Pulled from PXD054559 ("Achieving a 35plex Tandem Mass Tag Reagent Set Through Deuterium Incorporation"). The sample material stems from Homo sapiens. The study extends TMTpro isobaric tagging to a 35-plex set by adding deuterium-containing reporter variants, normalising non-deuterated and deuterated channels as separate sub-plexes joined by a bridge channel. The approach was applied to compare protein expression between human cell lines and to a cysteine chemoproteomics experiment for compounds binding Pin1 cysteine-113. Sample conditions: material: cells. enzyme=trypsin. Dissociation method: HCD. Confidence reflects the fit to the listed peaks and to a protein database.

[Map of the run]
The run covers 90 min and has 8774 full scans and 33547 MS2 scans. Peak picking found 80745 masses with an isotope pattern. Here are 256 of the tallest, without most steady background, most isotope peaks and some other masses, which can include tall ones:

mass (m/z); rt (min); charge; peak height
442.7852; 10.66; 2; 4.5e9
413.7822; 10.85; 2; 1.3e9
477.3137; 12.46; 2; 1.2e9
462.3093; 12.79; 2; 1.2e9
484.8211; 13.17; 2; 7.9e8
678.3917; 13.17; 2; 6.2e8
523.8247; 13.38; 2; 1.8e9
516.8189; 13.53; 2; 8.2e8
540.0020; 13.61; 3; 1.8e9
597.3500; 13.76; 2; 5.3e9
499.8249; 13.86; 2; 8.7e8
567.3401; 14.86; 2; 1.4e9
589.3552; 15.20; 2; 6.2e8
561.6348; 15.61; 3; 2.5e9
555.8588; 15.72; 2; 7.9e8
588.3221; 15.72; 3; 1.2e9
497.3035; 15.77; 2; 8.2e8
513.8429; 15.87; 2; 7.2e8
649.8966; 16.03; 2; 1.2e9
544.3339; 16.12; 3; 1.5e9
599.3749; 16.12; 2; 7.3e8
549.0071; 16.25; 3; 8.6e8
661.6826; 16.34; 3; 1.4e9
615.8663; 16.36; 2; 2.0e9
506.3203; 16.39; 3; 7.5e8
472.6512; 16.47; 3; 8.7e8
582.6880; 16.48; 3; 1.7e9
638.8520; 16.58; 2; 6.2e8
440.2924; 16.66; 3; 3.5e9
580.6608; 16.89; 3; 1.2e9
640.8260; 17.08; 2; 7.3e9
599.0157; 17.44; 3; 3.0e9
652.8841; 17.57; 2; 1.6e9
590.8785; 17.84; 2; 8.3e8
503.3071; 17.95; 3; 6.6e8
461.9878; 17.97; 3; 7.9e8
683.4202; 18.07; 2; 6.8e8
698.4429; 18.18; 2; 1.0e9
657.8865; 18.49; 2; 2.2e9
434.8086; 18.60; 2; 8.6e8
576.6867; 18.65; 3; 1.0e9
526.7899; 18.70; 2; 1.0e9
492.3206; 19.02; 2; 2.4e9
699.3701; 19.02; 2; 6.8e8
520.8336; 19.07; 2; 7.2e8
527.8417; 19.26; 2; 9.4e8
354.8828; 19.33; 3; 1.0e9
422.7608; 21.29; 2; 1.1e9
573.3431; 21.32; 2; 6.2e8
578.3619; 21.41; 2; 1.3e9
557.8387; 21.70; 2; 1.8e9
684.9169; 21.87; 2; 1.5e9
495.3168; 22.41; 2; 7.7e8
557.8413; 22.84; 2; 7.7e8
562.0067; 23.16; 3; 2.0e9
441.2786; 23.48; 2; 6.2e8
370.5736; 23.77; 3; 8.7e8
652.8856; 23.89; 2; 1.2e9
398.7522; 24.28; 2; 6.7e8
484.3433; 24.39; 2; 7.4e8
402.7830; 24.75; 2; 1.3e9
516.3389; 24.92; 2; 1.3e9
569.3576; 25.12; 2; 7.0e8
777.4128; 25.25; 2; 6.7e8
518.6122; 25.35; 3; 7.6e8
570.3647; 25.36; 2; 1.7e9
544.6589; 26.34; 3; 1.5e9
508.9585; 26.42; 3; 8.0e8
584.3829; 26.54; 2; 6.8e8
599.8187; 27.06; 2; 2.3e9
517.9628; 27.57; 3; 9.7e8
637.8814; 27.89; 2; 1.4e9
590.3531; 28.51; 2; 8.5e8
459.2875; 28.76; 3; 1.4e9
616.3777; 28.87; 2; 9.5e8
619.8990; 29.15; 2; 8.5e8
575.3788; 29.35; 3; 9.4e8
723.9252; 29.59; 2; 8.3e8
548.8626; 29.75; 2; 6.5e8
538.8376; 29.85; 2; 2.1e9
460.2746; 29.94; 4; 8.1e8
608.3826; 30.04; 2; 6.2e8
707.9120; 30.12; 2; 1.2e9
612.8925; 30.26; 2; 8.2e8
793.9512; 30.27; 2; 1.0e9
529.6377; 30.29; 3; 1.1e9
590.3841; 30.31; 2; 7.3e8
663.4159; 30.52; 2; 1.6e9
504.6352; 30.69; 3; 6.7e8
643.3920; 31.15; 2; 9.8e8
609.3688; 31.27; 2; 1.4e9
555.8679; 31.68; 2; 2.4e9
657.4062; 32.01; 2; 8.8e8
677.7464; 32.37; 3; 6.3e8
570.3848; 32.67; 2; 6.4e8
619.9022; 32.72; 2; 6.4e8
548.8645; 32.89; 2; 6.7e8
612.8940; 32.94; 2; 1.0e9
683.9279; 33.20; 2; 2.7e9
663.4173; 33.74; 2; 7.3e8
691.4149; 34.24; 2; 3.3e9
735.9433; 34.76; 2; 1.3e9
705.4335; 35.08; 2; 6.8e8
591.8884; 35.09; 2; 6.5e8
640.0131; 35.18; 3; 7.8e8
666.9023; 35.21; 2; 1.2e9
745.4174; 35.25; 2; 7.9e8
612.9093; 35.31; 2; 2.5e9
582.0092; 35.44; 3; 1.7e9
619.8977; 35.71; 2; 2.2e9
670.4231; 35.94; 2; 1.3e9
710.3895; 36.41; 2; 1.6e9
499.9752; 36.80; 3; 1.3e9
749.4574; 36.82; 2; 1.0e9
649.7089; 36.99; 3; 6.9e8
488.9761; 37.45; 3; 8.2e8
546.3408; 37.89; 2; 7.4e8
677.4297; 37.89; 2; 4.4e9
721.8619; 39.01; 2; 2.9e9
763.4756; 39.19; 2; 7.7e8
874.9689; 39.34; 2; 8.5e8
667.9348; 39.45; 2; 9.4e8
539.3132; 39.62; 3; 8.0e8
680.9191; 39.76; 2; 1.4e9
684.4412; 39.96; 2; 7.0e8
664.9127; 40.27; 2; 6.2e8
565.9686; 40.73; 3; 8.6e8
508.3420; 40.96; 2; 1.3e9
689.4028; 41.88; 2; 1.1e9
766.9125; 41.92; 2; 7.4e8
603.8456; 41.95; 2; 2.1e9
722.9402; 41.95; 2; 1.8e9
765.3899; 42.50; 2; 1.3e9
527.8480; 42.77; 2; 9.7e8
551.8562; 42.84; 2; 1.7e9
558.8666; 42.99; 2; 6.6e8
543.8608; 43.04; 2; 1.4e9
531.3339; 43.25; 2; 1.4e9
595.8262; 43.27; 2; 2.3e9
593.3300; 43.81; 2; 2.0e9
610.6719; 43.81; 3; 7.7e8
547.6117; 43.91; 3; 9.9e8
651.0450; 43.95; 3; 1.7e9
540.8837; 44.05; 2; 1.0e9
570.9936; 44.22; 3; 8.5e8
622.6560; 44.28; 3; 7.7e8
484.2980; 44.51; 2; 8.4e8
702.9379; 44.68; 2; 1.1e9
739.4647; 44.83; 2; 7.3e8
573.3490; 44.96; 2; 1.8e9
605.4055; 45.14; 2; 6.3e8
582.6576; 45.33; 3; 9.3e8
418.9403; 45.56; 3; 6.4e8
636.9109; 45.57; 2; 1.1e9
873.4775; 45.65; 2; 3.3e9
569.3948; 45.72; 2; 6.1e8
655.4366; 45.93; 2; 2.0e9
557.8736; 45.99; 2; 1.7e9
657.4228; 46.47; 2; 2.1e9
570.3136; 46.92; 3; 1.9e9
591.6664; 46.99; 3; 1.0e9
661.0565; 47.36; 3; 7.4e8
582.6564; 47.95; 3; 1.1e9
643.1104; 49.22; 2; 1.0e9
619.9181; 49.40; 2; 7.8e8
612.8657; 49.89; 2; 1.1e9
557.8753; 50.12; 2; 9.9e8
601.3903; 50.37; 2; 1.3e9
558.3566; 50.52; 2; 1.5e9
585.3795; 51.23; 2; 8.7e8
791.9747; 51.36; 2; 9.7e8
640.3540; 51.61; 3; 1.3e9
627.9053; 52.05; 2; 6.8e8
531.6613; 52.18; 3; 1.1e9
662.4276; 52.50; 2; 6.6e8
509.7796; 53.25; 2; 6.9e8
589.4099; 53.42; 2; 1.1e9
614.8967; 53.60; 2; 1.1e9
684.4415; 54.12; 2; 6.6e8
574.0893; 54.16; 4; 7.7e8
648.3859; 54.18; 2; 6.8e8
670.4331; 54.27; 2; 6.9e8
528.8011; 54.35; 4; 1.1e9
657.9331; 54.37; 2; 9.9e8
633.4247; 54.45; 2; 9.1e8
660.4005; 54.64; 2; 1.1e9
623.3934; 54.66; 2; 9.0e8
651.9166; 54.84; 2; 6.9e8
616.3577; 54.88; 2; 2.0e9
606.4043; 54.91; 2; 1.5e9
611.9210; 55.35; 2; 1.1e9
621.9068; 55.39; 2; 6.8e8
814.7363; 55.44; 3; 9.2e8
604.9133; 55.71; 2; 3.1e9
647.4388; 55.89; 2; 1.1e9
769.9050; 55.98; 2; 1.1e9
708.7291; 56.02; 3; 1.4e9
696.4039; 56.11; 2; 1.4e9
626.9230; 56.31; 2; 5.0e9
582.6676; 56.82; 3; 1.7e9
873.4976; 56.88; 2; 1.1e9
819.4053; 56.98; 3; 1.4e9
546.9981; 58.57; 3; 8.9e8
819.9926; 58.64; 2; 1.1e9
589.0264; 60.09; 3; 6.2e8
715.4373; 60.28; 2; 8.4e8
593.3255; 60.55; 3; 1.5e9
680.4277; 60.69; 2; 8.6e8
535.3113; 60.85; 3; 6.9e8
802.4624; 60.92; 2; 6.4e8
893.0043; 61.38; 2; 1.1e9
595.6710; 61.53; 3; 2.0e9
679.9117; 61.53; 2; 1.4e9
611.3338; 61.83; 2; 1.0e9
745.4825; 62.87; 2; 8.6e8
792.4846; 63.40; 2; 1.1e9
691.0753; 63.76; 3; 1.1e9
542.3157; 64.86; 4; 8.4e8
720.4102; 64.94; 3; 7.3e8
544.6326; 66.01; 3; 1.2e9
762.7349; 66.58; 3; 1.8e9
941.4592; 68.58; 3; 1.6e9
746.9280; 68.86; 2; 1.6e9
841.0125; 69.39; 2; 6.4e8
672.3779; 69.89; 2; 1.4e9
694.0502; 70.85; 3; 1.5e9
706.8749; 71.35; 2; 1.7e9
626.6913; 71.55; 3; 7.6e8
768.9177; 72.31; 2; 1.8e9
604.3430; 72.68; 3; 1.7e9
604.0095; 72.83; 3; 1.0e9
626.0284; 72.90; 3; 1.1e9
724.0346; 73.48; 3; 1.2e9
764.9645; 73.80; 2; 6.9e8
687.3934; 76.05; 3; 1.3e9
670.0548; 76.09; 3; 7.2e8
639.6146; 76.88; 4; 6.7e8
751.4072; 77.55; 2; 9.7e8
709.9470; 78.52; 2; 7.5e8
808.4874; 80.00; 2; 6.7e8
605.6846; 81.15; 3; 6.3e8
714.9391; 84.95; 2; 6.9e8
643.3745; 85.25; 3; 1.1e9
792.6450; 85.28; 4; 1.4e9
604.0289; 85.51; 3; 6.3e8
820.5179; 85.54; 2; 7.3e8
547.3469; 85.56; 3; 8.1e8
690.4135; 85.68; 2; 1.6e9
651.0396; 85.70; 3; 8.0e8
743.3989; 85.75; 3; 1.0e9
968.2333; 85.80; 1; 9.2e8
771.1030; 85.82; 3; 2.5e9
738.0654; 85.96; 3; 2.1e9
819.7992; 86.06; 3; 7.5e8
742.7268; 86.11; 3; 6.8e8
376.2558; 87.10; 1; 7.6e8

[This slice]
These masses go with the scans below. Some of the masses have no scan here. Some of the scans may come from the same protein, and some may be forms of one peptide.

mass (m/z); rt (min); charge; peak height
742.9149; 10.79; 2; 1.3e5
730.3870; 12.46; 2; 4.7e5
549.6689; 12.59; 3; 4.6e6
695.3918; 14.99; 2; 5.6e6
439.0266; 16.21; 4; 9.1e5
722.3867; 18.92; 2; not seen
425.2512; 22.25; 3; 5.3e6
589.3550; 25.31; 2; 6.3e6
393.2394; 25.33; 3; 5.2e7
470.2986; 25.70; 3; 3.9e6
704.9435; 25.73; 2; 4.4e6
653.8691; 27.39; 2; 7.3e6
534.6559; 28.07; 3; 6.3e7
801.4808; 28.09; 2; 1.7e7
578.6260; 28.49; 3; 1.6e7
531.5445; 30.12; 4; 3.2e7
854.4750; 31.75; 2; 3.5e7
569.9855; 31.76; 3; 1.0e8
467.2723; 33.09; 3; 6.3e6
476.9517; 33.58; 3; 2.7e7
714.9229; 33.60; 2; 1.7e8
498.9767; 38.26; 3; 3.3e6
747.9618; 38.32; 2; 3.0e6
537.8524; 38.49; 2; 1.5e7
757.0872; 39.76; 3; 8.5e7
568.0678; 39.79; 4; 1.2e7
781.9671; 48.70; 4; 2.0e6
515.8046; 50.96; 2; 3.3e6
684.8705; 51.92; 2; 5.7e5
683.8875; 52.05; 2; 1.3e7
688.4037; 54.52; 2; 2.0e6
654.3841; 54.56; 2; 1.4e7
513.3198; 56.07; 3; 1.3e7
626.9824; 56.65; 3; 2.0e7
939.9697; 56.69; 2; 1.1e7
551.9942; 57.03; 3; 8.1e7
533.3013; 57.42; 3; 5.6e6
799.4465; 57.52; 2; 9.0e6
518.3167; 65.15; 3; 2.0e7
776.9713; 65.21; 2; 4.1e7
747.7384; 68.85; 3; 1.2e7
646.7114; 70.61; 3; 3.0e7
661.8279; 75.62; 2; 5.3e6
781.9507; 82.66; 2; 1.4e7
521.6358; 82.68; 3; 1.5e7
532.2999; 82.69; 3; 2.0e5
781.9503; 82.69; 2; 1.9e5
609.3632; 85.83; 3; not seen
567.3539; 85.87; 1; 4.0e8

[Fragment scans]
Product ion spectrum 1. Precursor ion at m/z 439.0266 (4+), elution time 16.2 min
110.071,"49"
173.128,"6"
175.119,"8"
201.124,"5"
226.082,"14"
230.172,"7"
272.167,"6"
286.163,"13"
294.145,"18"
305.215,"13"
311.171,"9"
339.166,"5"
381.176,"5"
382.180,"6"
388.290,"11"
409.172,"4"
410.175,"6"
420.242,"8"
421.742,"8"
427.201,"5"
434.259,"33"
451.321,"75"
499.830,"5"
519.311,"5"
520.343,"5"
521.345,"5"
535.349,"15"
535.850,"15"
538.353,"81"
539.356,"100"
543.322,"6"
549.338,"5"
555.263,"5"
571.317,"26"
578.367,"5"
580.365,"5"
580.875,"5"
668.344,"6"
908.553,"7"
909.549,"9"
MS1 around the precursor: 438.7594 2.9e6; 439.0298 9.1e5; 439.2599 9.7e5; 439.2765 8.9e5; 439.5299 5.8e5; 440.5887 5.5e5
Peak annotations: {"110.071": "immonium H", "286.163": "b2^2", "305.215": "whole tag", "434.259": "b1", "451.321": "y1", "499.830": "y3^2", "535.349": "y4^2", "535.850": "y4^2 isotope", "543.322": "a2", "571.317": "b2"}
Best candidate: [+304.2071]-EHIADK[+304.2071]K[+304.2071] (0.99)

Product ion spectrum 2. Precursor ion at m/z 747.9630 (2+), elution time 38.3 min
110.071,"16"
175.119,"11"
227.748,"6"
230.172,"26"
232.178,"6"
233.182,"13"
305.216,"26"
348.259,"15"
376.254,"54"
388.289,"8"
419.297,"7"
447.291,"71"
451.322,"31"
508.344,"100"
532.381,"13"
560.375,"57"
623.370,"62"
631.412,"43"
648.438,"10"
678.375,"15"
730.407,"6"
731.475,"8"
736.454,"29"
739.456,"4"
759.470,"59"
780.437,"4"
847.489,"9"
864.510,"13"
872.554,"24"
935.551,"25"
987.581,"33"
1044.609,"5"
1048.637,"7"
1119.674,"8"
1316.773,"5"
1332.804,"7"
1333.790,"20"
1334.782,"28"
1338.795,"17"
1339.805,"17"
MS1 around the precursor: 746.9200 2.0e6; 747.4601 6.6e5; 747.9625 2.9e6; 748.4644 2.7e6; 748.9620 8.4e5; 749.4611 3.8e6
Peak annotations: {"305.216": "whole tag", "348.259": "a1", "376.254": "b1", "419.297": "a2", "447.291": "b2", "451.322": "y1", "532.381": "a3", "560.375": "b3", "739.456": "p-NH3^2", "935.551": "y6", "1044.609": "b8", "1048.637": "y7", "1119.674": "y8"}
Best candidate: [+304.2071]-AAIQDGLAK[+304.2071] (0.95)

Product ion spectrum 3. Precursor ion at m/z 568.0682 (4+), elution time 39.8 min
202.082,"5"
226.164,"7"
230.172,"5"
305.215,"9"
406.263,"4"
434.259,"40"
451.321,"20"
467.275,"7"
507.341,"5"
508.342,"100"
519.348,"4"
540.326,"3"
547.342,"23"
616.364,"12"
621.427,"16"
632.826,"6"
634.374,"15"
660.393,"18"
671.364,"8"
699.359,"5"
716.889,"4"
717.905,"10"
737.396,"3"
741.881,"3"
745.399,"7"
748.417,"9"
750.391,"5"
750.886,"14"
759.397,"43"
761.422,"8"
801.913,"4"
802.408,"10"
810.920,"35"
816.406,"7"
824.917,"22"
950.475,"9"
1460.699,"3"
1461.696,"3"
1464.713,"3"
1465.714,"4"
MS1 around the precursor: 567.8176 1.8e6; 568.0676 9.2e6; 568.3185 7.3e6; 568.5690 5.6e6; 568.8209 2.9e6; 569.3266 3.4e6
Peak annotations: {"202.082": "internal SN", "226.164": "y1^2", "305.215": "whole tag", "406.263": "a1", "434.259": "b1", "451.321": "y1", "508.342": "y2", "519.348": "a2", "547.342": "b2", "616.364": "b3-H2O", "621.427": "y3", "632.826": "b9^2", "634.374": "b3", "660.393": "y10^2", "717.905": "y11^2", "748.417": "b4", "750.391": "b12-H2O^2", "750.886": "b12-NH3^2", "759.397": "b12^2", "761.422": "y12^2", "816.406": "b13-NH3^2", "824.917": "b13^2", "950.475": "b6"}
Best candidate: [+304.2071]-EISNSDGTRPVGMLGK[+304.2071] (0.99)

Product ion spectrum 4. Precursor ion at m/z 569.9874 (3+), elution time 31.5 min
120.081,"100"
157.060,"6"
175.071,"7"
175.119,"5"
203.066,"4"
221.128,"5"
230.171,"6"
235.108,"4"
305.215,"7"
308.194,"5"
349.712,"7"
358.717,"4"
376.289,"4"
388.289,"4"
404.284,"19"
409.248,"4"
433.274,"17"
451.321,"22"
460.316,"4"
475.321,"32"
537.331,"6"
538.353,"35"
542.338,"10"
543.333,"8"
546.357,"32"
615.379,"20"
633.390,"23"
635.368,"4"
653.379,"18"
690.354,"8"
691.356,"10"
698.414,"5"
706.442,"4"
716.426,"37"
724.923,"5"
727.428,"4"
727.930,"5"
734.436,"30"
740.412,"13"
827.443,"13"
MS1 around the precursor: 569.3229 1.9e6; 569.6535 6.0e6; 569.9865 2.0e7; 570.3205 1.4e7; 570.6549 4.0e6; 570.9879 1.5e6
Peak annotations: {"120.081": "immonium F", "157.060": "internal SS-H2O", "175.071": "internal SS", "203.066": "internal SD", "235.108": "internal FS", "305.215": "whole tag", "376.289": "a1", "404.284": "b1", "451.321": "y1", "475.321": "b2", "538.353": "y2", "546.357": "b3", "615.379": "b4-H2O", "633.390": "b4", "635.368": "y3-H2O", "653.379": "y3", "706.442": "a5", "716.426": "b5-H2O", "734.436": "b5", "740.412": "y4", "827.443": "y5"}
Best candidate: [+304.2071]-VAASTFSSDSK[+304.2071] (0.99)

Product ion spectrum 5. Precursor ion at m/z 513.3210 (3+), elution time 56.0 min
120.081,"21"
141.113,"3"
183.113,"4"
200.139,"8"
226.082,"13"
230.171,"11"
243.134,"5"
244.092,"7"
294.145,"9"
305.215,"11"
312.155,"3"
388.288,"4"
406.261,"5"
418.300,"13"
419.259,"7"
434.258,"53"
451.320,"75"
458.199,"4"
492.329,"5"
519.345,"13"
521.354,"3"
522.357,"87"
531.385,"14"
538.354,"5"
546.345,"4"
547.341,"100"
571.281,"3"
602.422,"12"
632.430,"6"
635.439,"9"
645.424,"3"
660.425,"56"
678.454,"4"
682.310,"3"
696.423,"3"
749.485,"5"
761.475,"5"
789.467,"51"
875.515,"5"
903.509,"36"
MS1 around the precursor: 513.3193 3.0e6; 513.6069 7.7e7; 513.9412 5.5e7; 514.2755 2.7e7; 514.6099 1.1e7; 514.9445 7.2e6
Peak annotations: {"226.082": "internal EN-H2O", "243.134": "internal IE", "244.092": "internal EN", "305.215": "whole tag", "406.261": "a1", "434.258": "b1", "451.320": "y1", "519.345": "a2", "522.357": "y2", "547.341": "b2", "632.430": "a3", "635.439": "y3", "660.425": "b3", "749.485": "y4", "761.475": "a4", "789.467": "b4", "875.515": "a5", "903.509": "b5"}
Best candidate: [+304.2071]-EIIENLAK[+304.2071] (0.50); alternatively [+304.2071]-ELLENLAK[+304.2071] (0.50)

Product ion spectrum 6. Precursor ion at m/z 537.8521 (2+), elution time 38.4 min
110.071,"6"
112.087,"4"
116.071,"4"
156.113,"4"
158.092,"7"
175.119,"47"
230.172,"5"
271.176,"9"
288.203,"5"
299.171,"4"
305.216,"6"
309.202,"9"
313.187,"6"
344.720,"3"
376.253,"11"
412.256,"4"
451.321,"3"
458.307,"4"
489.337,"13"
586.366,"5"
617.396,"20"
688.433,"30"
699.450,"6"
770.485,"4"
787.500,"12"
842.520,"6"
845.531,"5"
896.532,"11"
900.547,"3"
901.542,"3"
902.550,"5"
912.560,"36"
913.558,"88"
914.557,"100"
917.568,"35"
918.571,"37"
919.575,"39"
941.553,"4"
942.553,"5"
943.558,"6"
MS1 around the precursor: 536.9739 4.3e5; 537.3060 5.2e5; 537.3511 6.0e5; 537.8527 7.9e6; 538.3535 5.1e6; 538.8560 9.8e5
Peak annotations: {"112.087": "immonium R-NH3", "158.092": "y1-NH3", "175.119": "y1", "271.176": "y2-NH3", "288.203": "y2", "299.171": "internal QAV", "305.216": "whole tag", "313.187": "internal IQA", "376.253": "b1", "412.256": "internal IQAV", "458.307": "y4", "489.337": "b2", "586.366": "y5", "617.396": "b3", "688.433": "b4", "699.450": "y6", "787.500": "b5"}
Best candidate: [+304.2071]-AIQAVLR (0.99)

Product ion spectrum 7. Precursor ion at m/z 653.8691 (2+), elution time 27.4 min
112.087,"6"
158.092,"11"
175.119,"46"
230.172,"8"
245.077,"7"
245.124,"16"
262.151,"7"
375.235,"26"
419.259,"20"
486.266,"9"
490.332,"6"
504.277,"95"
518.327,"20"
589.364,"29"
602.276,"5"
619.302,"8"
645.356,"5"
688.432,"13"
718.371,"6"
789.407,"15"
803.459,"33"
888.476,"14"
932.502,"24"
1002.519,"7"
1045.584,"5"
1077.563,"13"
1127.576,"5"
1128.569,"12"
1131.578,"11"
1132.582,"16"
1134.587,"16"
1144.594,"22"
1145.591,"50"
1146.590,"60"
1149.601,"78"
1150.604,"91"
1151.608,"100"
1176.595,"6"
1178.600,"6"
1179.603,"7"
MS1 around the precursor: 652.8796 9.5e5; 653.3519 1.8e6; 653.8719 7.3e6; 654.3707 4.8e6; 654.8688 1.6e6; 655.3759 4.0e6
Peak annotations: {"112.087": "immonium R-NH3", "158.092": "y1-NH3", "175.119": "y1", "245.077": "internal DE", "245.124": "y2-NH3", "262.151": "y2", "375.235": "y3", "419.259": "b1", "486.266": "y4-H2O", "490.332": "a2", "504.277": "y4", "518.327": "b2", "589.364": "b3", "602.276": "y5-NH3", "619.302": "y5", "645.356": "p-NH3^2", "688.432": "b4", "718.371": "y6", "789.407": "y7", "803.459": "b5", "888.476": "y8", "932.502": "b6", "1045.584": "b7"}
Best candidate: [+304.2071]-NVAVDELSR (0.99)

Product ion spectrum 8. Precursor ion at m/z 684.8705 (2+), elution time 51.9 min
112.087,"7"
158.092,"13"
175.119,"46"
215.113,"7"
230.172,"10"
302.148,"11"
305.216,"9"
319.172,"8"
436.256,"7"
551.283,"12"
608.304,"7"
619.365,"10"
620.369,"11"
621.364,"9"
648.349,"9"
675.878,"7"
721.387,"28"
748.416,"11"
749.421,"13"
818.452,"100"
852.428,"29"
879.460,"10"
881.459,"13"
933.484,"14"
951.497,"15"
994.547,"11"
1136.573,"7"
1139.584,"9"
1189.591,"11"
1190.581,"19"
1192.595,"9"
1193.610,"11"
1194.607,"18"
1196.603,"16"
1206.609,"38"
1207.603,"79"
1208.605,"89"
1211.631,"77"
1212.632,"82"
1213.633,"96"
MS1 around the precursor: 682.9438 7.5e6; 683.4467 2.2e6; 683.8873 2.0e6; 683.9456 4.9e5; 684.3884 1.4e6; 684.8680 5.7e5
Peak annotations: {"112.087": "immonium R-NH3", "158.092": "y1-NH3", "175.119": "y1", "215.113": "y2-NH3", "302.148": "y3-NH3", "305.216": "whole tag", "319.172": "y3", "436.256": "b1", "551.283": "b2", "608.304": "b3", "648.349": "y6", "721.387": "b4", "818.452": "y8", "852.428": "b5", "933.484": "y9", "951.497": "b6", "1194.607": "b9"}
Best candidate: [+304.2071]-MDGLMVVSGR (0.99)

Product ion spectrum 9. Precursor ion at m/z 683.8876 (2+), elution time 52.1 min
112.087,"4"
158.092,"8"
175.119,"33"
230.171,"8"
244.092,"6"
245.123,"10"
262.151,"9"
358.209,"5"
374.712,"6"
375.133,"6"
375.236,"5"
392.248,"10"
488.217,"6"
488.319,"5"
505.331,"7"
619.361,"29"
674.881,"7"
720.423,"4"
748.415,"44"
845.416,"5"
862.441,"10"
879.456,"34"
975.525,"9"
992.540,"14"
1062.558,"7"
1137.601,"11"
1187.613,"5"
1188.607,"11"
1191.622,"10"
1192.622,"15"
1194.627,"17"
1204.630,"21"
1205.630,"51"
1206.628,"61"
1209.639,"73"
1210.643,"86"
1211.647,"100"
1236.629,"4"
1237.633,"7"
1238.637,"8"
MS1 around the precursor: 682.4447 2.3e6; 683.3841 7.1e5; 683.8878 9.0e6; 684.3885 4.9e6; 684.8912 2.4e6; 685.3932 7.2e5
Peak annotations: {"112.087": "immonium R-NH3", "158.092": "y1-NH3", "175.119": "y1", "245.123": "y2-NH3", "262.151": "y2", "358.209": "y3-NH3", "375.133": "internal NEM", "375.236": "y3", "392.248": "b1", "488.217": "internal INEM", "488.319": "y4", "505.331": "b2", "674.881": "p-H2O^2", "720.423": "a4", "748.415": "b4", "845.416": "y7-NH3", "862.441": "y7", "879.456": "b5", "975.525": "y8", "992.540": "b6"}
Best candidate: [+304.2071]-SINEMLLSR (0.99)

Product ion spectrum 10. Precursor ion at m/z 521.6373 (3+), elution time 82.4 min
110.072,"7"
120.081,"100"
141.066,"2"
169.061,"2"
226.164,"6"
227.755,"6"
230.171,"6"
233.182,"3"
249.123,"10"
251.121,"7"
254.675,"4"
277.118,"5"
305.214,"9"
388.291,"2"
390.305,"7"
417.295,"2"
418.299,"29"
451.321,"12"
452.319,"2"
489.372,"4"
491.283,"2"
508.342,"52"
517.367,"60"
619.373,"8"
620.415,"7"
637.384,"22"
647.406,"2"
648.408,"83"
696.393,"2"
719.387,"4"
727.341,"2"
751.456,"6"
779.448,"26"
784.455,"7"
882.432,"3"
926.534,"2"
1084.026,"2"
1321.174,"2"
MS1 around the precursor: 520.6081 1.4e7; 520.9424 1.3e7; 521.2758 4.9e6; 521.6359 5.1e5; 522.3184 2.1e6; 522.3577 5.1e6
Peak annotations: {"120.081": "immonium F", "226.164": "y1^2", "249.123": "internal FE-CO", "254.675": "y2^2", "277.118": "internal FE", "305.214": "whole tag", "390.305": "a1", "418.299": "b1", "451.321": "y1", "489.372": "a2", "508.342": "y2", "517.367": "b2", "619.373": "y3-H2O", "620.415": "a3", "637.384": "y3", "648.408": "b3", "751.456": "a4", "779.448": "b4", "784.455": "y4"}
Best candidate: [+304.2071]-LVMMFEGK[+304.2071] (0.99)

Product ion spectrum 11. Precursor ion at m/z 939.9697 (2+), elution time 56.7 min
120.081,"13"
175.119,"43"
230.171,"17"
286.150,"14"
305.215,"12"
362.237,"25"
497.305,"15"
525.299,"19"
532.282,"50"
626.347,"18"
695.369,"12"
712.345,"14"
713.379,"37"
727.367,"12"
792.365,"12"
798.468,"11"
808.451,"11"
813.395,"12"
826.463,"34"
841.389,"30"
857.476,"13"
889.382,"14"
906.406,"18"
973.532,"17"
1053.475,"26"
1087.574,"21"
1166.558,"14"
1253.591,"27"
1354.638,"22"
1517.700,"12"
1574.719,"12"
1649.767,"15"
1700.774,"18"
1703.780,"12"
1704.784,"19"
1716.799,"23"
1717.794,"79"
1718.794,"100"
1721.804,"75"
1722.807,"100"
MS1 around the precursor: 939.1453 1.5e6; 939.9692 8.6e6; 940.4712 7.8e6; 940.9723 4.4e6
Peak annotations: {"120.081": "immonium F", "175.119": "y1", "286.150": "y2-NH3", "305.215": "whole tag", "362.237": "b1", "497.305": "a2", "525.299": "b2", "532.282": "y4", "626.347": "b3", "695.369": "b4-H2O", "713.379": "b4", "792.365": "y6", "798.468": "a5", "808.451": "b5-H2O", "826.463": "b5", "889.382": "y7-NH3", "906.406": "y7", "973.532": "b6", "1053.475": "y8", "1087.574": "b7", "1166.558": "y9", "1253.591": "y10", "1354.638": "y11", "1517.700": "y12"}
Best candidate: [+304.2071]-GYTSIFNMETQQR (0.99)

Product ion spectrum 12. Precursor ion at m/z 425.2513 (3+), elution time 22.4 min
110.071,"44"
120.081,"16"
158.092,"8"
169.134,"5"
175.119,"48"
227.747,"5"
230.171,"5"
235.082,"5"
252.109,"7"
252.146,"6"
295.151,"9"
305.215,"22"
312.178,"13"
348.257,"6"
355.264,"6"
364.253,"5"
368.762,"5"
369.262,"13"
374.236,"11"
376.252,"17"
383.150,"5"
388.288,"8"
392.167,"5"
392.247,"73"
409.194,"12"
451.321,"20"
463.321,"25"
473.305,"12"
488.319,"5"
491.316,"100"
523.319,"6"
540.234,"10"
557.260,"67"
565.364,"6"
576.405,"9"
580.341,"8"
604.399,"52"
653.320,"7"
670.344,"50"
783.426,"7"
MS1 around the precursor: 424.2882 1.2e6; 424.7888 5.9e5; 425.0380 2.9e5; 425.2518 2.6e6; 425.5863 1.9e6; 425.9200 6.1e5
Peak annotations: {"110.071": "immonium H", "158.092": "y1-NH3", "175.119": "y1", "252.109": "internal NH", "295.151": "y2-NH3", "305.215": "whole tag", "312.178": "y2", "364.253": "a1", "383.150": "internal MNH", "392.247": "b1", "409.194": "y3-NH3", "463.321": "a2", "473.305": "b2-H2O", "491.316": "b2", "540.234": "y4-NH3", "557.260": "y4", "576.405": "a3", "604.399": "b3", "653.320": "y5-NH3", "670.344": "y5", "783.426": "y6"}
Best candidate: [+304.2071]-SVIIMNHR (0.99)

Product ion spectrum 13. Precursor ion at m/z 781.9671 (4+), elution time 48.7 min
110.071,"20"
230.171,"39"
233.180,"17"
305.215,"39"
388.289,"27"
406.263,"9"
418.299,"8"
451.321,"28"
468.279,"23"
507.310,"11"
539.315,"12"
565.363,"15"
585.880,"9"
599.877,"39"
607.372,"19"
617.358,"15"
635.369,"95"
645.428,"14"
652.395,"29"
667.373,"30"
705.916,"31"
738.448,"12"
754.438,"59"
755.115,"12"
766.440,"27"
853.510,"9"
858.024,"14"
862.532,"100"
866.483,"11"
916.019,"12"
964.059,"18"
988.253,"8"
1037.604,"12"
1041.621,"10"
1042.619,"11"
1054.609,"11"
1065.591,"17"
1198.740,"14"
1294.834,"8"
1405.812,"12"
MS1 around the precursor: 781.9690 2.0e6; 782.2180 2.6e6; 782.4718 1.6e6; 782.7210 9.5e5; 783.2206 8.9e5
Peak annotations: {"305.215": "whole tag", "451.321": "y1", "468.279": "b1", "539.315": "b2", "565.363": "y2", "599.877": "b5^2", "635.369": "y3-NH3", "652.395": "y3", "667.373": "b3", "705.916": "b7^2", "738.448": "a4", "755.115": "b12^3", "766.440": "b4", "858.024": "y10^2", "862.532": "y5", "866.483": "b10^2", "916.019": "b11^2", "964.059": "y12^2", "1198.740": "b5", "1294.834": "y6"}
Best candidate: [+304.2071]-YAQVK[+304.2071]PDGTYVK[+304.2071]PLSNK[+304.2071] (0.99)

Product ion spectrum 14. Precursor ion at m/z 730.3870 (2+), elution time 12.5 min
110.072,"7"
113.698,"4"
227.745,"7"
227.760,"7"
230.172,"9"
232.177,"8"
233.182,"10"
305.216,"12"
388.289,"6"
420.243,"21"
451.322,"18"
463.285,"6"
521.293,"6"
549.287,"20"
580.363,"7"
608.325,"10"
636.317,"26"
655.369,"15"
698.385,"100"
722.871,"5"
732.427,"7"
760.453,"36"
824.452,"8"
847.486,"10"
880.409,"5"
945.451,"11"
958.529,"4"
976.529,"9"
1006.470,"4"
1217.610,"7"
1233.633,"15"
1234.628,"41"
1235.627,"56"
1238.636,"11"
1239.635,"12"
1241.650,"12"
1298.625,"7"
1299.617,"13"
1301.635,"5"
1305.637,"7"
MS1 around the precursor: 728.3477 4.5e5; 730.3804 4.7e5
Peak annotations: {"305.216": "whole tag", "420.243": "b1", "451.322": "y1", "521.293": "a2", "549.287": "b2", "580.363": "y2", "608.325": "a3", "636.317": "b3", "698.385": "p-CH4SO^2", "760.453": "y4-CH4SO", "824.452": "y4", "847.486": "y5-CH4SO", "880.409": "b5", "945.451": "b6-CH4SO", "976.529": "y6-CH4SO"}
Best candidate: [+304.2071]-DESPM[+15.9949]EK[+304.2071] (0.98)

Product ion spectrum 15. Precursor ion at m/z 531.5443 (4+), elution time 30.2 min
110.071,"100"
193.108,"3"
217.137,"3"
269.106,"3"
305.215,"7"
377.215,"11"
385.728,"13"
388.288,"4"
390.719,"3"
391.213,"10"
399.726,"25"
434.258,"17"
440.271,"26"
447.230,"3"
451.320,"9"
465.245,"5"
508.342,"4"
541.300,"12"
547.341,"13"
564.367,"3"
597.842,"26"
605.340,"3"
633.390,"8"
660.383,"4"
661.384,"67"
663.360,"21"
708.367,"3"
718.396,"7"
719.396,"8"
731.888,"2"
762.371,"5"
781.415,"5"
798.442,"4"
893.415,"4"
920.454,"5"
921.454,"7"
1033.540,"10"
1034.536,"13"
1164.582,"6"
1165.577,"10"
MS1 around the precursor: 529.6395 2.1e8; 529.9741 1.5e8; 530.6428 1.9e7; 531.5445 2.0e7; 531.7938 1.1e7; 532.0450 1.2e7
Peak annotations: {"110.071": "immonium H", "269.106": "internal HM", "305.215": "whole tag", "390.719": "b4-H2O^2", "391.213": "b4-NH3^2", "399.726": "b4^2", "434.258": "b1", "440.271": "y5^2", "451.320": "y1", "465.245": "b5^2", "541.300": "y7^2", "547.341": "b2", "597.842": "y8^2", "633.390": "a3", "661.384": "b3", "663.360": "y9^2", "731.888": "y10^2", "781.415": "b4-NH3", "798.442": "b4"}
Best candidate: [+304.2071]-ELNHMLSDTGNRK[+304.2071] (0.99)

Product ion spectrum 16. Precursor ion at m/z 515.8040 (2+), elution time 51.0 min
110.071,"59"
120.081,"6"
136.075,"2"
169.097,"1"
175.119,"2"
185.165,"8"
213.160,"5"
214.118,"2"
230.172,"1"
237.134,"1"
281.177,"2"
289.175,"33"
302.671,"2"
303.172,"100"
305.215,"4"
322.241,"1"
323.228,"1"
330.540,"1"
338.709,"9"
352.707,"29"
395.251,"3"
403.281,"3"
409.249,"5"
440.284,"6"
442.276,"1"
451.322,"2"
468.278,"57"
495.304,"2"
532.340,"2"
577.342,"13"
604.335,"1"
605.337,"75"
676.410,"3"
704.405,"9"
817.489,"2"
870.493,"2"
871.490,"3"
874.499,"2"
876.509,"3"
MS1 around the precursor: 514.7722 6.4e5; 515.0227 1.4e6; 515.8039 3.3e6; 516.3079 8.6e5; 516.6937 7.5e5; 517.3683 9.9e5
Peak annotations: none
Best candidate: no confident match

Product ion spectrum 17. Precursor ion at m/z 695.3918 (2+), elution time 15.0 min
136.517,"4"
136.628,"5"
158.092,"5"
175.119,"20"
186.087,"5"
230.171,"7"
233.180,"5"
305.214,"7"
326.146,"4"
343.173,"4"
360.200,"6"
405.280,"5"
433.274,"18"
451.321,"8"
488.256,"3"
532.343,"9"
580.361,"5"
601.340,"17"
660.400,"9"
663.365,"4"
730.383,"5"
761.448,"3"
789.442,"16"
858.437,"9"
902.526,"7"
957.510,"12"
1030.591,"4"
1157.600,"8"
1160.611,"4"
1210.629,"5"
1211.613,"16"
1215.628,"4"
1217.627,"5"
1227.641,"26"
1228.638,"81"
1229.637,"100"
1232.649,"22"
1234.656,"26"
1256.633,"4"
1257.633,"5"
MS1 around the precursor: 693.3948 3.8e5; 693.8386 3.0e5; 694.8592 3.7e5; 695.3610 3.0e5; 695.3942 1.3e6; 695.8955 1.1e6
Peak annotations: {"158.092": "y1-NH3", "175.119": "y1", "305.214": "whole tag", "343.173": "y3-NH3", "360.200": "y3", "405.280": "a1", "433.274": "b1", "488.256": "y4", "532.343": "b2", "601.340": "y5", "660.400": "b3", "730.383": "y6", "761.448": "a4", "789.442": "b4", "858.437": "y7", "902.526": "b5", "957.510": "y8", "1030.591": "b6"}
Best candidate: [+304.2071]-QVQELQGQR (0.99)

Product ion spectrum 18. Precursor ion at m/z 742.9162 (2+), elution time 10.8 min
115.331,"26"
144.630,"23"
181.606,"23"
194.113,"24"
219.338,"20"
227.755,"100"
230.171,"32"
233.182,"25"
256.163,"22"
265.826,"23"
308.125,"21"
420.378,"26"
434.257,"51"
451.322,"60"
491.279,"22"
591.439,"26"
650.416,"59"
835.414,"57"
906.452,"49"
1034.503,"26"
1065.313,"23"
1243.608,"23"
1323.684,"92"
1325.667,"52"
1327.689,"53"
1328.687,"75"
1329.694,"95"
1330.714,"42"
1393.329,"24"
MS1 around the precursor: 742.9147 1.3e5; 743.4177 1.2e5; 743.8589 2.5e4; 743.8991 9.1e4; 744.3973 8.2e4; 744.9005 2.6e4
Peak annotations: {"434.257": "b1", "451.322": "y1", "491.279": "b2", "650.416": "y3", "835.414": "b5", "906.452": "b6", "1034.503": "b7"}
Best candidate: [+304.2071]-EGSEQAQK[+304.2071] (0.98)

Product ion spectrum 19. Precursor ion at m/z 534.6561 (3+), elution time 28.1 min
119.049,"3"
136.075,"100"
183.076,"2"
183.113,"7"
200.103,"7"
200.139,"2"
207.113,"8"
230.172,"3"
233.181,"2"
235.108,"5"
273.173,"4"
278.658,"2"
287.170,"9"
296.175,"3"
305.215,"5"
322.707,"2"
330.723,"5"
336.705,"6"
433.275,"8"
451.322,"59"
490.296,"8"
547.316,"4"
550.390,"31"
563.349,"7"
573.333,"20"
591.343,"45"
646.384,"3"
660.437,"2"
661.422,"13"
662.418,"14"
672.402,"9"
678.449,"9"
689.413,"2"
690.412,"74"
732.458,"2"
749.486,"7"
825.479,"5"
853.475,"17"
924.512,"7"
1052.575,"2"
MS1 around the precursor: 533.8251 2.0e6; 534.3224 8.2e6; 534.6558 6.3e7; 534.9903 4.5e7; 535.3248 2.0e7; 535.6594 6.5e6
Peak annotations: {"136.075": "immonium Y", "200.103": "internal AQ", "207.113": "internal YA-CO", "235.108": "internal YA", "305.215": "whole tag", "433.275": "b1", "451.322": "y1", "490.296": "b2", "550.390": "y2", "563.349": "a3", "573.333": "b3-H2O", "591.343": "b3", "660.437": "y3-H2O", "661.422": "y3-NH3", "662.418": "a4", "672.402": "b4-H2O", "678.449": "y3", "690.412": "b4", "732.458": "y4-NH3", "749.486": "y4", "825.479": "a5", "853.475": "b5", "924.512": "b6", "1052.575": "b7"}
Best candidate: [+304.2071]-QGTVYAQVK[+304.2071] (0.99)

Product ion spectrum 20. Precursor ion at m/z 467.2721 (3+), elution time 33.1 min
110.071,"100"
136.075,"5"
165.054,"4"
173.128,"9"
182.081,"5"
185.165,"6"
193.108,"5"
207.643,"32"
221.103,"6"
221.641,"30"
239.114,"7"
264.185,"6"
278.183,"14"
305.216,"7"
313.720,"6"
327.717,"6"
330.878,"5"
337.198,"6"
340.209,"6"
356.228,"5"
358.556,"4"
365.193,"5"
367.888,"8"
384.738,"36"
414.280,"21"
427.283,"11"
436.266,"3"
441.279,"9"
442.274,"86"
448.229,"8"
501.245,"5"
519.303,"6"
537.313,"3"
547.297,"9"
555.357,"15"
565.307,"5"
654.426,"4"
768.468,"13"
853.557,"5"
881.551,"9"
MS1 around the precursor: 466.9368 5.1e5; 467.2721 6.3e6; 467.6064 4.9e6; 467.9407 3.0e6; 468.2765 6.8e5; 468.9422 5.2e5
Peak annotations: {"110.071": "immonium H", "136.075": "immonium Y", "182.081": "y1", "221.103": "internal HT-H2O", "221.641": "b1^2", "239.114": "internal HT", "278.183": "b2^2", "305.216": "whole tag", "327.717": "b3^2", "356.228": "b4^2", "365.193": "internal GGLH", "384.738": "b5^2", "414.280": "a1", "441.279": "b6^2", "442.274": "b1", "501.245": "y4-H2O", "555.357": "b2", "654.426": "b3", "768.468": "b5", "853.557": "a6", "881.551": "b6"}
Best candidate: [+304.2071]-HLVGGLHTVY (0.99)

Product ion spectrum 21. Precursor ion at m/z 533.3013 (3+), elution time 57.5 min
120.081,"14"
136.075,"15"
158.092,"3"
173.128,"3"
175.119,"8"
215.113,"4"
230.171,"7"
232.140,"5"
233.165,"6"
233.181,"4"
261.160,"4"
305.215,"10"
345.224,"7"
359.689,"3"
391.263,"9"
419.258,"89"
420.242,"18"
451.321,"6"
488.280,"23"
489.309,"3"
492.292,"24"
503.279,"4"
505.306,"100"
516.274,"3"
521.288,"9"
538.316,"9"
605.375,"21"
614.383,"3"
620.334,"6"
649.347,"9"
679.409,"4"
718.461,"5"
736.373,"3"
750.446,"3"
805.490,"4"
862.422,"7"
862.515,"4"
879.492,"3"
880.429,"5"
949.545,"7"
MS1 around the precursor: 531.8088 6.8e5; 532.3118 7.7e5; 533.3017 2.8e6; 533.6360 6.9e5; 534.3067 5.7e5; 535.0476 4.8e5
Peak annotations: {"120.081": "immonium F", "158.092": "y1-NH3", "175.119": "y1", "215.113": "y2-NH3", "232.140": "y2", "305.215": "whole tag", "345.224": "y3", "420.242": "b1", "492.292": "y4", "503.279": "b2-H2O", "521.288": "b2", "605.375": "y5", "649.347": "b3", "718.461": "y6", "736.373": "b4", "805.490": "y7", "862.422": "b6-H2O", "862.515": "y8", "880.429": "b6", "949.545": "y9"}
Best candidate: [+304.2071]-DTQSGSLLFIGR (0.99)

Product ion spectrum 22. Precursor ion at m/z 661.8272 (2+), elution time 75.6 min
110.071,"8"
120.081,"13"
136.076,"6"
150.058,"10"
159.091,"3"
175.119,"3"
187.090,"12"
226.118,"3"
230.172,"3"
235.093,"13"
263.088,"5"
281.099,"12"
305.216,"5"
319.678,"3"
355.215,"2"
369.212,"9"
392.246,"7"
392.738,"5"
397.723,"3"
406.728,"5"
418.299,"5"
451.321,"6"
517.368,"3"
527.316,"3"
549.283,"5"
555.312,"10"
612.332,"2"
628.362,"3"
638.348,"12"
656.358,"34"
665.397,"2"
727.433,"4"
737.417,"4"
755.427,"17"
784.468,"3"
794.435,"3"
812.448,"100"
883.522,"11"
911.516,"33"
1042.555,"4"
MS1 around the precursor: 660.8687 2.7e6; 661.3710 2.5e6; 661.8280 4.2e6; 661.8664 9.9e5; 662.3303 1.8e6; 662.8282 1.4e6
Peak annotations: {"136.076": "immonium Y", "150.058": "y1", "263.088": "y2-H2O", "281.099": "y2", "305.216": "whole tag", "392.246": "b1", "527.316": "a2", "555.312": "b2", "628.362": "a3", "638.348": "b3-H2O", "656.358": "b3", "727.433": "a4", "737.417": "b4-H2O", "755.427": "b4", "794.435": "b5-H2O", "812.448": "b5", "883.522": "a6", "911.516": "b6", "1042.555": "b7"}
Best candidate: [+304.2071]-SYTVGVMMM (0.99)

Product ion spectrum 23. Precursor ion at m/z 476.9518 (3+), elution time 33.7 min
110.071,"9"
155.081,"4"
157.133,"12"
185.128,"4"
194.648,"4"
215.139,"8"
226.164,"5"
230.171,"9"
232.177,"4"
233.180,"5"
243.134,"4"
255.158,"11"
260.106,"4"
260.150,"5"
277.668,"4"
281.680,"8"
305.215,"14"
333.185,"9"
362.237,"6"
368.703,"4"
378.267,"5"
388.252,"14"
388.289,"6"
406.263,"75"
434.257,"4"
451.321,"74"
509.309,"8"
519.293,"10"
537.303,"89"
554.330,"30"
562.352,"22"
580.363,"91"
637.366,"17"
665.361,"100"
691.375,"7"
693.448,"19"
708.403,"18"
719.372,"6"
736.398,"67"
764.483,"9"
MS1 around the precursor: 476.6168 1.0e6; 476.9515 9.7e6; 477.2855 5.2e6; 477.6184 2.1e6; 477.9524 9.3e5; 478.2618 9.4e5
Peak annotations: {"157.133": "internal AL-CO", "185.128": "internal AL", "215.139": "internal LE-CO", "226.164": "y1^2", "243.134": "internal LE", "260.106": "internal MQ", "281.680": "y2-H2O^2", "305.215": "whole tag", "378.267": "a1", "406.263": "b1", "451.321": "y1", "509.309": "a2", "519.293": "b2-H2O", "537.303": "b2", "562.352": "y2-H2O", "580.363": "y2", "637.366": "a3", "665.361": "b3", "693.448": "y3", "708.403": "a4", "719.372": "b4-NH3", "736.398": "b4", "764.483": "y4"}
Best candidate: [+304.2071]-TMQALEK[+304.2071] (0.99)

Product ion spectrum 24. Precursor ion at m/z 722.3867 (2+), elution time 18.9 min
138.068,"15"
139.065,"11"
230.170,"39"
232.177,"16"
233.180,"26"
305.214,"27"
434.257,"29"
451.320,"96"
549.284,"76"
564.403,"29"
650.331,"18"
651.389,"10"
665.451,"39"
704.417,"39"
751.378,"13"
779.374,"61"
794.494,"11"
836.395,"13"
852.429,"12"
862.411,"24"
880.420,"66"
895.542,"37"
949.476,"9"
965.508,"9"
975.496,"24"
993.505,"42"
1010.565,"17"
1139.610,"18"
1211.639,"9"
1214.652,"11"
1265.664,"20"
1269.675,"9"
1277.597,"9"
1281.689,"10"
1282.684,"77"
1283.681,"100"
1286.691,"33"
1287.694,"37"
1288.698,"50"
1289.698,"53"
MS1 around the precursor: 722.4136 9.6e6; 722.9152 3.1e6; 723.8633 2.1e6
Peak annotations: {"305.214": "whole tag", "451.320": "y1", "549.284": "b2"}
Best candidate: [+304.2071]-DESPMEK[+304.2071] (0.80)

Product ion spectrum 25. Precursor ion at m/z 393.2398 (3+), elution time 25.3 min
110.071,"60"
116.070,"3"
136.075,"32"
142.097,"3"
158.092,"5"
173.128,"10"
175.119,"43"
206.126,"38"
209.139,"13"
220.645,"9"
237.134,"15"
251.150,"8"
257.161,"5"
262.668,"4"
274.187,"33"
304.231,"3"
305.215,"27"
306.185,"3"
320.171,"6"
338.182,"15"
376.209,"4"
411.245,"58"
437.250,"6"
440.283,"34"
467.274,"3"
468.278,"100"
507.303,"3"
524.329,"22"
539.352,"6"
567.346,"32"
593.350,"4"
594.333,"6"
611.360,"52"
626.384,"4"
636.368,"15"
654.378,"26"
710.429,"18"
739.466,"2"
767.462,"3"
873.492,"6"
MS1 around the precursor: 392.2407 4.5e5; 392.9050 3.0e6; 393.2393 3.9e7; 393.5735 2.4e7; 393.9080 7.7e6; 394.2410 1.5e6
Peak annotations: {"110.071": "immonium H", "136.075": "immonium Y", "158.092": "y1-NH3", "175.119": "y1", "206.126": "y3^2", "209.139": "internal HV-CO", "237.134": "internal HV", "251.150": "internal LH", "257.161": "y2-NH3", "262.668": "y4^2", "274.187": "y2", "305.215": "whole tag", "306.185": "y5^2", "320.171": "internal SLH-H2O", "338.182": "internal SLH", "411.245": "y3", "437.250": "internal VSLH", "440.283": "a1", "468.278": "b1", "507.303": "y4-NH3", "524.329": "y4", "539.352": "a2", "567.346": "b2", "593.350": "y5-H2O", "594.333": "y5-NH3", "611.360": "y5", "626.384": "a3", "636.368": "b3-H2O", "654.378": "b3", "710.429": "y6", "739.466": "a4", "767.462": "b4"}
Best candidate: [+304.2071]-YVSLHVR (0.99)

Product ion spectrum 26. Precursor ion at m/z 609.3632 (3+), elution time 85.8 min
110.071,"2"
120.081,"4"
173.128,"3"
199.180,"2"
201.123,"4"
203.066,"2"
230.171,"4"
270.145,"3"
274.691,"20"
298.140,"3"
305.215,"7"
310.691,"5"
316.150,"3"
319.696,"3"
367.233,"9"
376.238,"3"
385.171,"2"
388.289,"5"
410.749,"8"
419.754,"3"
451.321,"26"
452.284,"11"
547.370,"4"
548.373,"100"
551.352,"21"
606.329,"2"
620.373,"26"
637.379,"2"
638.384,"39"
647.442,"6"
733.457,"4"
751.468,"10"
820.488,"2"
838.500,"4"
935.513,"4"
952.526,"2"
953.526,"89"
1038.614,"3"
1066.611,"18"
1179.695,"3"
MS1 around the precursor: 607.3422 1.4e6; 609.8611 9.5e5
Peak annotations: {"274.691": "y2^2", "305.215": "whole tag", "451.321": "y1", "548.373": "y2", "647.442": "y3", "935.513": "b7"}
Best candidate: [+304.2071]-LANGTSSMIVPK[+304.2071] (0.90)

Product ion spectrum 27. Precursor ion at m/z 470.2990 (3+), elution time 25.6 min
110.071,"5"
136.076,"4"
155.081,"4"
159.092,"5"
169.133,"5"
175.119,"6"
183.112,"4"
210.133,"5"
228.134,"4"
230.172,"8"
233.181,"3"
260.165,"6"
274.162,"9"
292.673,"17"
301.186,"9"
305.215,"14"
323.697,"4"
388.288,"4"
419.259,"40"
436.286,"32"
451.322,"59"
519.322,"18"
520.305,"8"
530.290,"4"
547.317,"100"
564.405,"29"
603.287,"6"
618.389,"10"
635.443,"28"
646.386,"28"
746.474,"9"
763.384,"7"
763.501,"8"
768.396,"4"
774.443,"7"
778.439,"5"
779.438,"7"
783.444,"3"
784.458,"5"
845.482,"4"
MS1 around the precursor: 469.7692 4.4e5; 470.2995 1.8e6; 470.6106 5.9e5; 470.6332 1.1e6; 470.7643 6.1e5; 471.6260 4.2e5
Peak annotations: {"228.134": "internal QV", "305.215": "whole tag", "419.259": "b1", "451.322": "y1", "519.322": "a2", "530.290": "b2-NH3", "547.317": "b2", "564.405": "y2", "618.389": "a3", "635.443": "y3", "646.386": "b3", "746.474": "y4-NH3", "763.501": "y4", "774.443": "b4", "845.482": "b5"}
Best candidate: [+304.2071]-NQVQALK[+304.2071] (0.99)

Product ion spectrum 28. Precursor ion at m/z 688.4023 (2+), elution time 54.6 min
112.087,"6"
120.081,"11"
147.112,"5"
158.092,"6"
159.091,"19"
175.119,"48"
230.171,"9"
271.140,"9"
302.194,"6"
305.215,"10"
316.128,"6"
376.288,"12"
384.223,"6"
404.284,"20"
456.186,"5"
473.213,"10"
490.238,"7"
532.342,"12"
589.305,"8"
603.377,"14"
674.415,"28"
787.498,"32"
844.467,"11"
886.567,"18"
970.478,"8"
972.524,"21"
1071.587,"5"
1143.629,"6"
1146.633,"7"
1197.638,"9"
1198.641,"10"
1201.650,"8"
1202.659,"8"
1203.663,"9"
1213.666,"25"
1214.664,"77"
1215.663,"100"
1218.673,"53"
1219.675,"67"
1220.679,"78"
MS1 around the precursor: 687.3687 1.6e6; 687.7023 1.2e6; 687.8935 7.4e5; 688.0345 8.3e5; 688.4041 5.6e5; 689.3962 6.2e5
Peak annotations: {"112.087": "immonium R-NH3", "158.092": "y1-NH3", "159.091": "immonium W", "175.119": "y1", "271.140": "internal QAA", "305.215": "whole tag", "376.288": "a1", "384.223": "internal QAAL", "404.284": "b1", "473.213": "y3-NH3", "490.238": "y3", "532.342": "b2", "589.305": "y4", "603.377": "b3", "674.415": "b4", "787.498": "b5", "844.467": "y7", "886.567": "b6", "972.524": "y8"}
Best candidate: [+304.2071]-VQAALVWER (0.99)

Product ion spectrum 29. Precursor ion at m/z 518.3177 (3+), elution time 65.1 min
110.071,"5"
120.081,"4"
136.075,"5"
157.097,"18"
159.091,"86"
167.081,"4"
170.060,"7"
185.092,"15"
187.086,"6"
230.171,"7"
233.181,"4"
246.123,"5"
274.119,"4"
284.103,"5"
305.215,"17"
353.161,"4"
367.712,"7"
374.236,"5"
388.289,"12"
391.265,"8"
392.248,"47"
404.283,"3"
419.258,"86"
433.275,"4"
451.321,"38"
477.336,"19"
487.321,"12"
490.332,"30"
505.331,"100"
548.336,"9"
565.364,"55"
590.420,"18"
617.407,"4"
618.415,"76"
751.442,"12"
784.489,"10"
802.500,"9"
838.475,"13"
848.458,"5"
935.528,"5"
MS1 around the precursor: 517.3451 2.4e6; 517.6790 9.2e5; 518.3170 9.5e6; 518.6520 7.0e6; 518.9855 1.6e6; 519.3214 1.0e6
Peak annotations: {"157.097": "internal PS-CO", "159.091": "immonium W", "167.081": "internal PS-H2O", "185.092": "internal PS", "246.123": "internal SW-CO", "274.119": "internal SW", "305.215": "whole tag", "367.712": "y3-NH3^2", "392.248": "b1", "451.321": "y1", "477.336": "a2", "487.321": "b2-H2O", "505.331": "b2", "548.336": "y2-NH3", "565.364": "y2", "590.420": "a3", "618.415": "b3", "751.442": "y3", "784.489": "b5-H2O", "802.500": "b5", "838.475": "y4", "935.528": "y5"}
Best candidate: [+304.2071]-SLIPSWNK[+304.2071] (0.99)

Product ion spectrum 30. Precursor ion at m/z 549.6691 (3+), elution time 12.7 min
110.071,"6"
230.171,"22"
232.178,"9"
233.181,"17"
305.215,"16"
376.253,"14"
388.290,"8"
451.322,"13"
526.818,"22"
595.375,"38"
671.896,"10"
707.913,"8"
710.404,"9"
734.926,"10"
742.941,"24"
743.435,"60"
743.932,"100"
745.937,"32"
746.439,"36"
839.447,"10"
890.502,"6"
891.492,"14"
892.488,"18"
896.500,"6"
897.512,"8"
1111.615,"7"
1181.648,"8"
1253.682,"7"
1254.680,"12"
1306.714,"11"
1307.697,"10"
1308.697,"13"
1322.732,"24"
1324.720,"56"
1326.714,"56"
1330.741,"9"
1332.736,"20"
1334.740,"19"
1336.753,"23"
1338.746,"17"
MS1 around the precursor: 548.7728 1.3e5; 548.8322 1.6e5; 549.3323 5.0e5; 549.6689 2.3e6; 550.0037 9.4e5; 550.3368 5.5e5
Peak annotations: {"305.215": "whole tag", "376.253": "b1", "451.322": "y1", "526.818": "b4^2", "595.375": "y3", "710.404": "y4", "839.447": "y5"}
Best candidate: [+304.2071]-AK[+304.2071]EDGSK[+304.2071] (0.90)

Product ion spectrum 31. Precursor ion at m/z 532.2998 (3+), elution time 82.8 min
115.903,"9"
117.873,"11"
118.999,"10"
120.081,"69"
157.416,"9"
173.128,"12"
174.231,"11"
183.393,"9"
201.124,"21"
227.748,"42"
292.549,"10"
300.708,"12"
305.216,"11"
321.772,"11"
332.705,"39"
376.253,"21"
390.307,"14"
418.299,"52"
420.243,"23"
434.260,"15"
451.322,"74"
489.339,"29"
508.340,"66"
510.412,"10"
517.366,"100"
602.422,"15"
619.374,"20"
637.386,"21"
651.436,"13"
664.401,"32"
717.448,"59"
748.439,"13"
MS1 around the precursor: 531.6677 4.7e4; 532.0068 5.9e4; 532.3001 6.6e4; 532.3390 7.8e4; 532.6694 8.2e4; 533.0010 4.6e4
Relative to scan 10, this peptide measures about 31.99 Da heavier. Recurring here: that scan's b1, b2, y1, y2 and y3.
Peak annotations: {"120.081": "immonium F", "305.216": "whole tag", "390.307": "a1", "418.299": "b1", "451.322": "y1", "508.340": "y2", "517.366": "b2", "619.374": "y3-H2O", "637.386": "y3", "664.401": "b3"}
Best candidate: [+304.2071]-LVM[+15.9949]M[+15.9949]FEGK[+304.2071] (0.99)

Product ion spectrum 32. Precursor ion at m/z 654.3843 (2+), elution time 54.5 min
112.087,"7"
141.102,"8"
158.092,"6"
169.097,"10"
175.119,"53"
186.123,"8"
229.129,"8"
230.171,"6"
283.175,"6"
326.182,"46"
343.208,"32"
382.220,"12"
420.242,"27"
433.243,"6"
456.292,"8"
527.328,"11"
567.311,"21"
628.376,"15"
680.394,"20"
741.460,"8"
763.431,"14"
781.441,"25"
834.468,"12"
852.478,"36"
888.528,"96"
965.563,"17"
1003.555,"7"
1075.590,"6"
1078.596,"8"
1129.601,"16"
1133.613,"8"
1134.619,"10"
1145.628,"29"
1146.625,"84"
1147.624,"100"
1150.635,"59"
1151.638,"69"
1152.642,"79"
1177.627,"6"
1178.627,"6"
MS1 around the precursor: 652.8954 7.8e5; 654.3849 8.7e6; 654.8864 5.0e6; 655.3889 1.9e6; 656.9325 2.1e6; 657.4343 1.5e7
Peak annotations: {"112.087": "immonium R-NH3", "141.102": "internal PA-CO", "158.092": "y1-NH3", "169.097": "internal PA", "175.119": "y1", "229.129": "y2-NH3", "326.182": "y3-NH3", "343.208": "y3", "420.242": "b1", "433.243": "internal FITA", "456.292": "y4", "527.328": "y5", "567.311": "b2", "628.376": "y6", "680.394": "b3", "741.460": "y7", "763.431": "b4-H2O", "781.441": "b4", "834.468": "b5-H2O", "852.478": "b5", "888.528": "y8", "965.563": "b6"}
Best candidate: [+304.2071]-DFITALPAR (0.99)

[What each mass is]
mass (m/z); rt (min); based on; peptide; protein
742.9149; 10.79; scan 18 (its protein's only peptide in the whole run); [+304.2071]-EGSEQAQK[+304.2071]; CHKA (rests on one peptide)
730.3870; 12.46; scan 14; [+304.2071]-DESPM[+15.9949]EK[+304.2071]; GPAT3
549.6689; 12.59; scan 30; [+304.2071]-AK[+304.2071]EDGSK[+304.2071]; TIMM21 (or a close relative)
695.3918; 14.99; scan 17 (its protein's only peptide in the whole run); [+304.2071]-QVQELQGQR; HOOK2 (rests on one peptide)
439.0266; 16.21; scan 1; [+304.2071]-EHIADK[+304.2071]K[+304.2071]; GPAT3
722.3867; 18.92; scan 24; [+304.2071]-DESPMEK[+304.2071] (uncertain); GPAT3, if the peptide is right
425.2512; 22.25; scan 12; [+304.2071]-SVIIMNHR; LCLAT1
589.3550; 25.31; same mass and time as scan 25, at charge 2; [+304.2071]-YVSLHVR; NAA10 (or a close relative)
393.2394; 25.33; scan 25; [+304.2071]-YVSLHVR; NAA10 (or a close relative)
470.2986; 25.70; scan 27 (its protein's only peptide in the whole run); [+304.2071]-NQVQALK[+304.2071]; POLE2 (rests on one peptide)
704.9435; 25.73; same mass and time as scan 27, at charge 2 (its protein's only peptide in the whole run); [+304.2071]-NQVQALK[+304.2071]; POLE2 (rests on one peptide)
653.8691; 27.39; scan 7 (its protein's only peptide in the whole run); [+304.2071]-NVAVDELSR; NQO2 (rests on one peptide)
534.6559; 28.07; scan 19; [+304.2071]-QGTVYAQVK[+304.2071]; TIMM21
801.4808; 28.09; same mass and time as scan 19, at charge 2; [+304.2071]-QGTVYAQVK[+304.2071]; TIMM21
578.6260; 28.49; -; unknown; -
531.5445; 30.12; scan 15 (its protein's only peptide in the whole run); [+304.2071]-ELNHMLSDTGNRK[+304.2071]; S100A16 (rests on one peptide)
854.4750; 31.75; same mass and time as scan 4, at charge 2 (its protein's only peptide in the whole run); [+304.2071]-VAASTFSSDSK[+304.2071]; UTP18 (rests on one peptide)
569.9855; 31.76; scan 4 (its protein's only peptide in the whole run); [+304.2071]-VAASTFSSDSK[+304.2071]; UTP18 (rests on one peptide)
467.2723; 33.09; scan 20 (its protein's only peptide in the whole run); [+304.2071]-HLVGGLHTVY; DACH1 (or a close relative) (rests on one peptide)
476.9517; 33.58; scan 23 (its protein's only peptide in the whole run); [+304.2071]-TMQALEK[+304.2071]; QSER1 (or a close relative) (rests on one peptide)
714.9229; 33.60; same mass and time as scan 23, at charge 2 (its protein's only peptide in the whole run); [+304.2071]-TMQALEK[+304.2071]; QSER1 (or a close relative) (rests on one peptide)
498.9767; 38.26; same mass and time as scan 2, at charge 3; [+304.2071]-AAIQDGLAK[+304.2071]; SCG3
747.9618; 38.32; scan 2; [+304.2071]-AAIQDGLAK[+304.2071]; SCG3
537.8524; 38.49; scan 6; [+304.2071]-AIQAVLR; ACOX1
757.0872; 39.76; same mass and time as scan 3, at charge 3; [+304.2071]-EISNSDGTRPVGMLGK[+304.2071]; RBM22
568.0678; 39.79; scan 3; [+304.2071]-EISNSDGTRPVGMLGK[+304.2071]; RBM22
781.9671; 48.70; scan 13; [+304.2071]-YAQVK[+304.2071]PDGTYVK[+304.2071]PLSNK[+304.2071]; ACOX1
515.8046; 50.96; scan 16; unknown; -
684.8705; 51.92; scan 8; [+304.2071]-MDGLMVVSGR; DIP2C
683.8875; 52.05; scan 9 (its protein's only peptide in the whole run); [+304.2071]-SINEMLLSR; HECTD4 (rests on one peptide)
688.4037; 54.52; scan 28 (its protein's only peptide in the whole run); [+304.2071]-VQAALVWER; RETREG3 (rests on one peptide)
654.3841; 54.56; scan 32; [+304.2071]-DFITALPAR; BTRC
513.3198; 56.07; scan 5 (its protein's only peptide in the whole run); [+304.2071]-EIIENLAK[+304.2071] (I or L uncertain); TUT4 (or a close relative) (rests on one peptide)
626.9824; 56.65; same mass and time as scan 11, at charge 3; [+304.2071]-GYTSIFNMETQQR; STRN
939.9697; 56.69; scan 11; [+304.2071]-GYTSIFNMETQQR; STRN
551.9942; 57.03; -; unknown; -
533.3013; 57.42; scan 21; [+304.2071]-DTQSGSLLFIGR; SERPINH1
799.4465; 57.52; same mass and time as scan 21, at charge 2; [+304.2071]-DTQSGSLLFIGR; SERPINH1
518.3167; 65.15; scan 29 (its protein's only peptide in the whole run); [+304.2071]-SLIPSWNK[+304.2071]; OGFOD1 (rests on one peptide)
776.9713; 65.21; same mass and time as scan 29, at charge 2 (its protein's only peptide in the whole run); [+304.2071]-SLIPSWNK[+304.2071]; OGFOD1 (rests on one peptide)
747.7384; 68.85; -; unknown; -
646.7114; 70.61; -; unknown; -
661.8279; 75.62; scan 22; [+304.2071]-SYTVGVMMM; SERPINH1
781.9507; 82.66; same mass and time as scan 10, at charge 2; [+304.2071]-LVMMFEGK[+304.2071]; AIF1L
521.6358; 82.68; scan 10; [+304.2071]-LVMMFEGK[+304.2071]; AIF1L
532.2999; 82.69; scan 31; [+304.2071]-LVM[+15.9949]M[+15.9949]FEGK[+304.2071]; AIF1L
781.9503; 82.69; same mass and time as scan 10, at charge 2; [+304.2071]-LVMMFEGK[+304.2071]; AIF1L
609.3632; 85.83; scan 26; [+304.2071]-LANGTSSMIVPK[+304.2071]; BTRC
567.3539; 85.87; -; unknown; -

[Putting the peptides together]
- Scans 1 and 14: 2 peptides of Glycerol-3-phosphate acyltransferase 3 (GPAT3, Q53EU6). These scans cover residues 75-81 and 288-294 of its 434 residues. Scan 24 may belong here too.
- Scans 6 and 13: 2 peptides of Peroxisomal acyl-coenzyme A oxidase 1 (ACOX1, Q15067). These scans cover residues 256-272 and 550-556 of its 660 residues.
- Scans 19 and 30: 2 peptides of Mitochondrial import inner membrane translocase subunit Tim21 (TIMM21, Q9BVV7). These scans cover residues 75-81 and 205-213 of its 248 residues. 1 of the peptides could also come from a close relative.
- Scans 21 and 22: 2 peptides of Serpin H1 (SERPINH1, P50454). These scans cover residues 229-237 and 394-405 of its 418 residues.
- Scans 26 and 32: 2 peptides of F-box/WD repeat-containing protein 1A (BTRC, Q9Y297). These scans cover residues 111-122 and 179-187 of its 605 residues.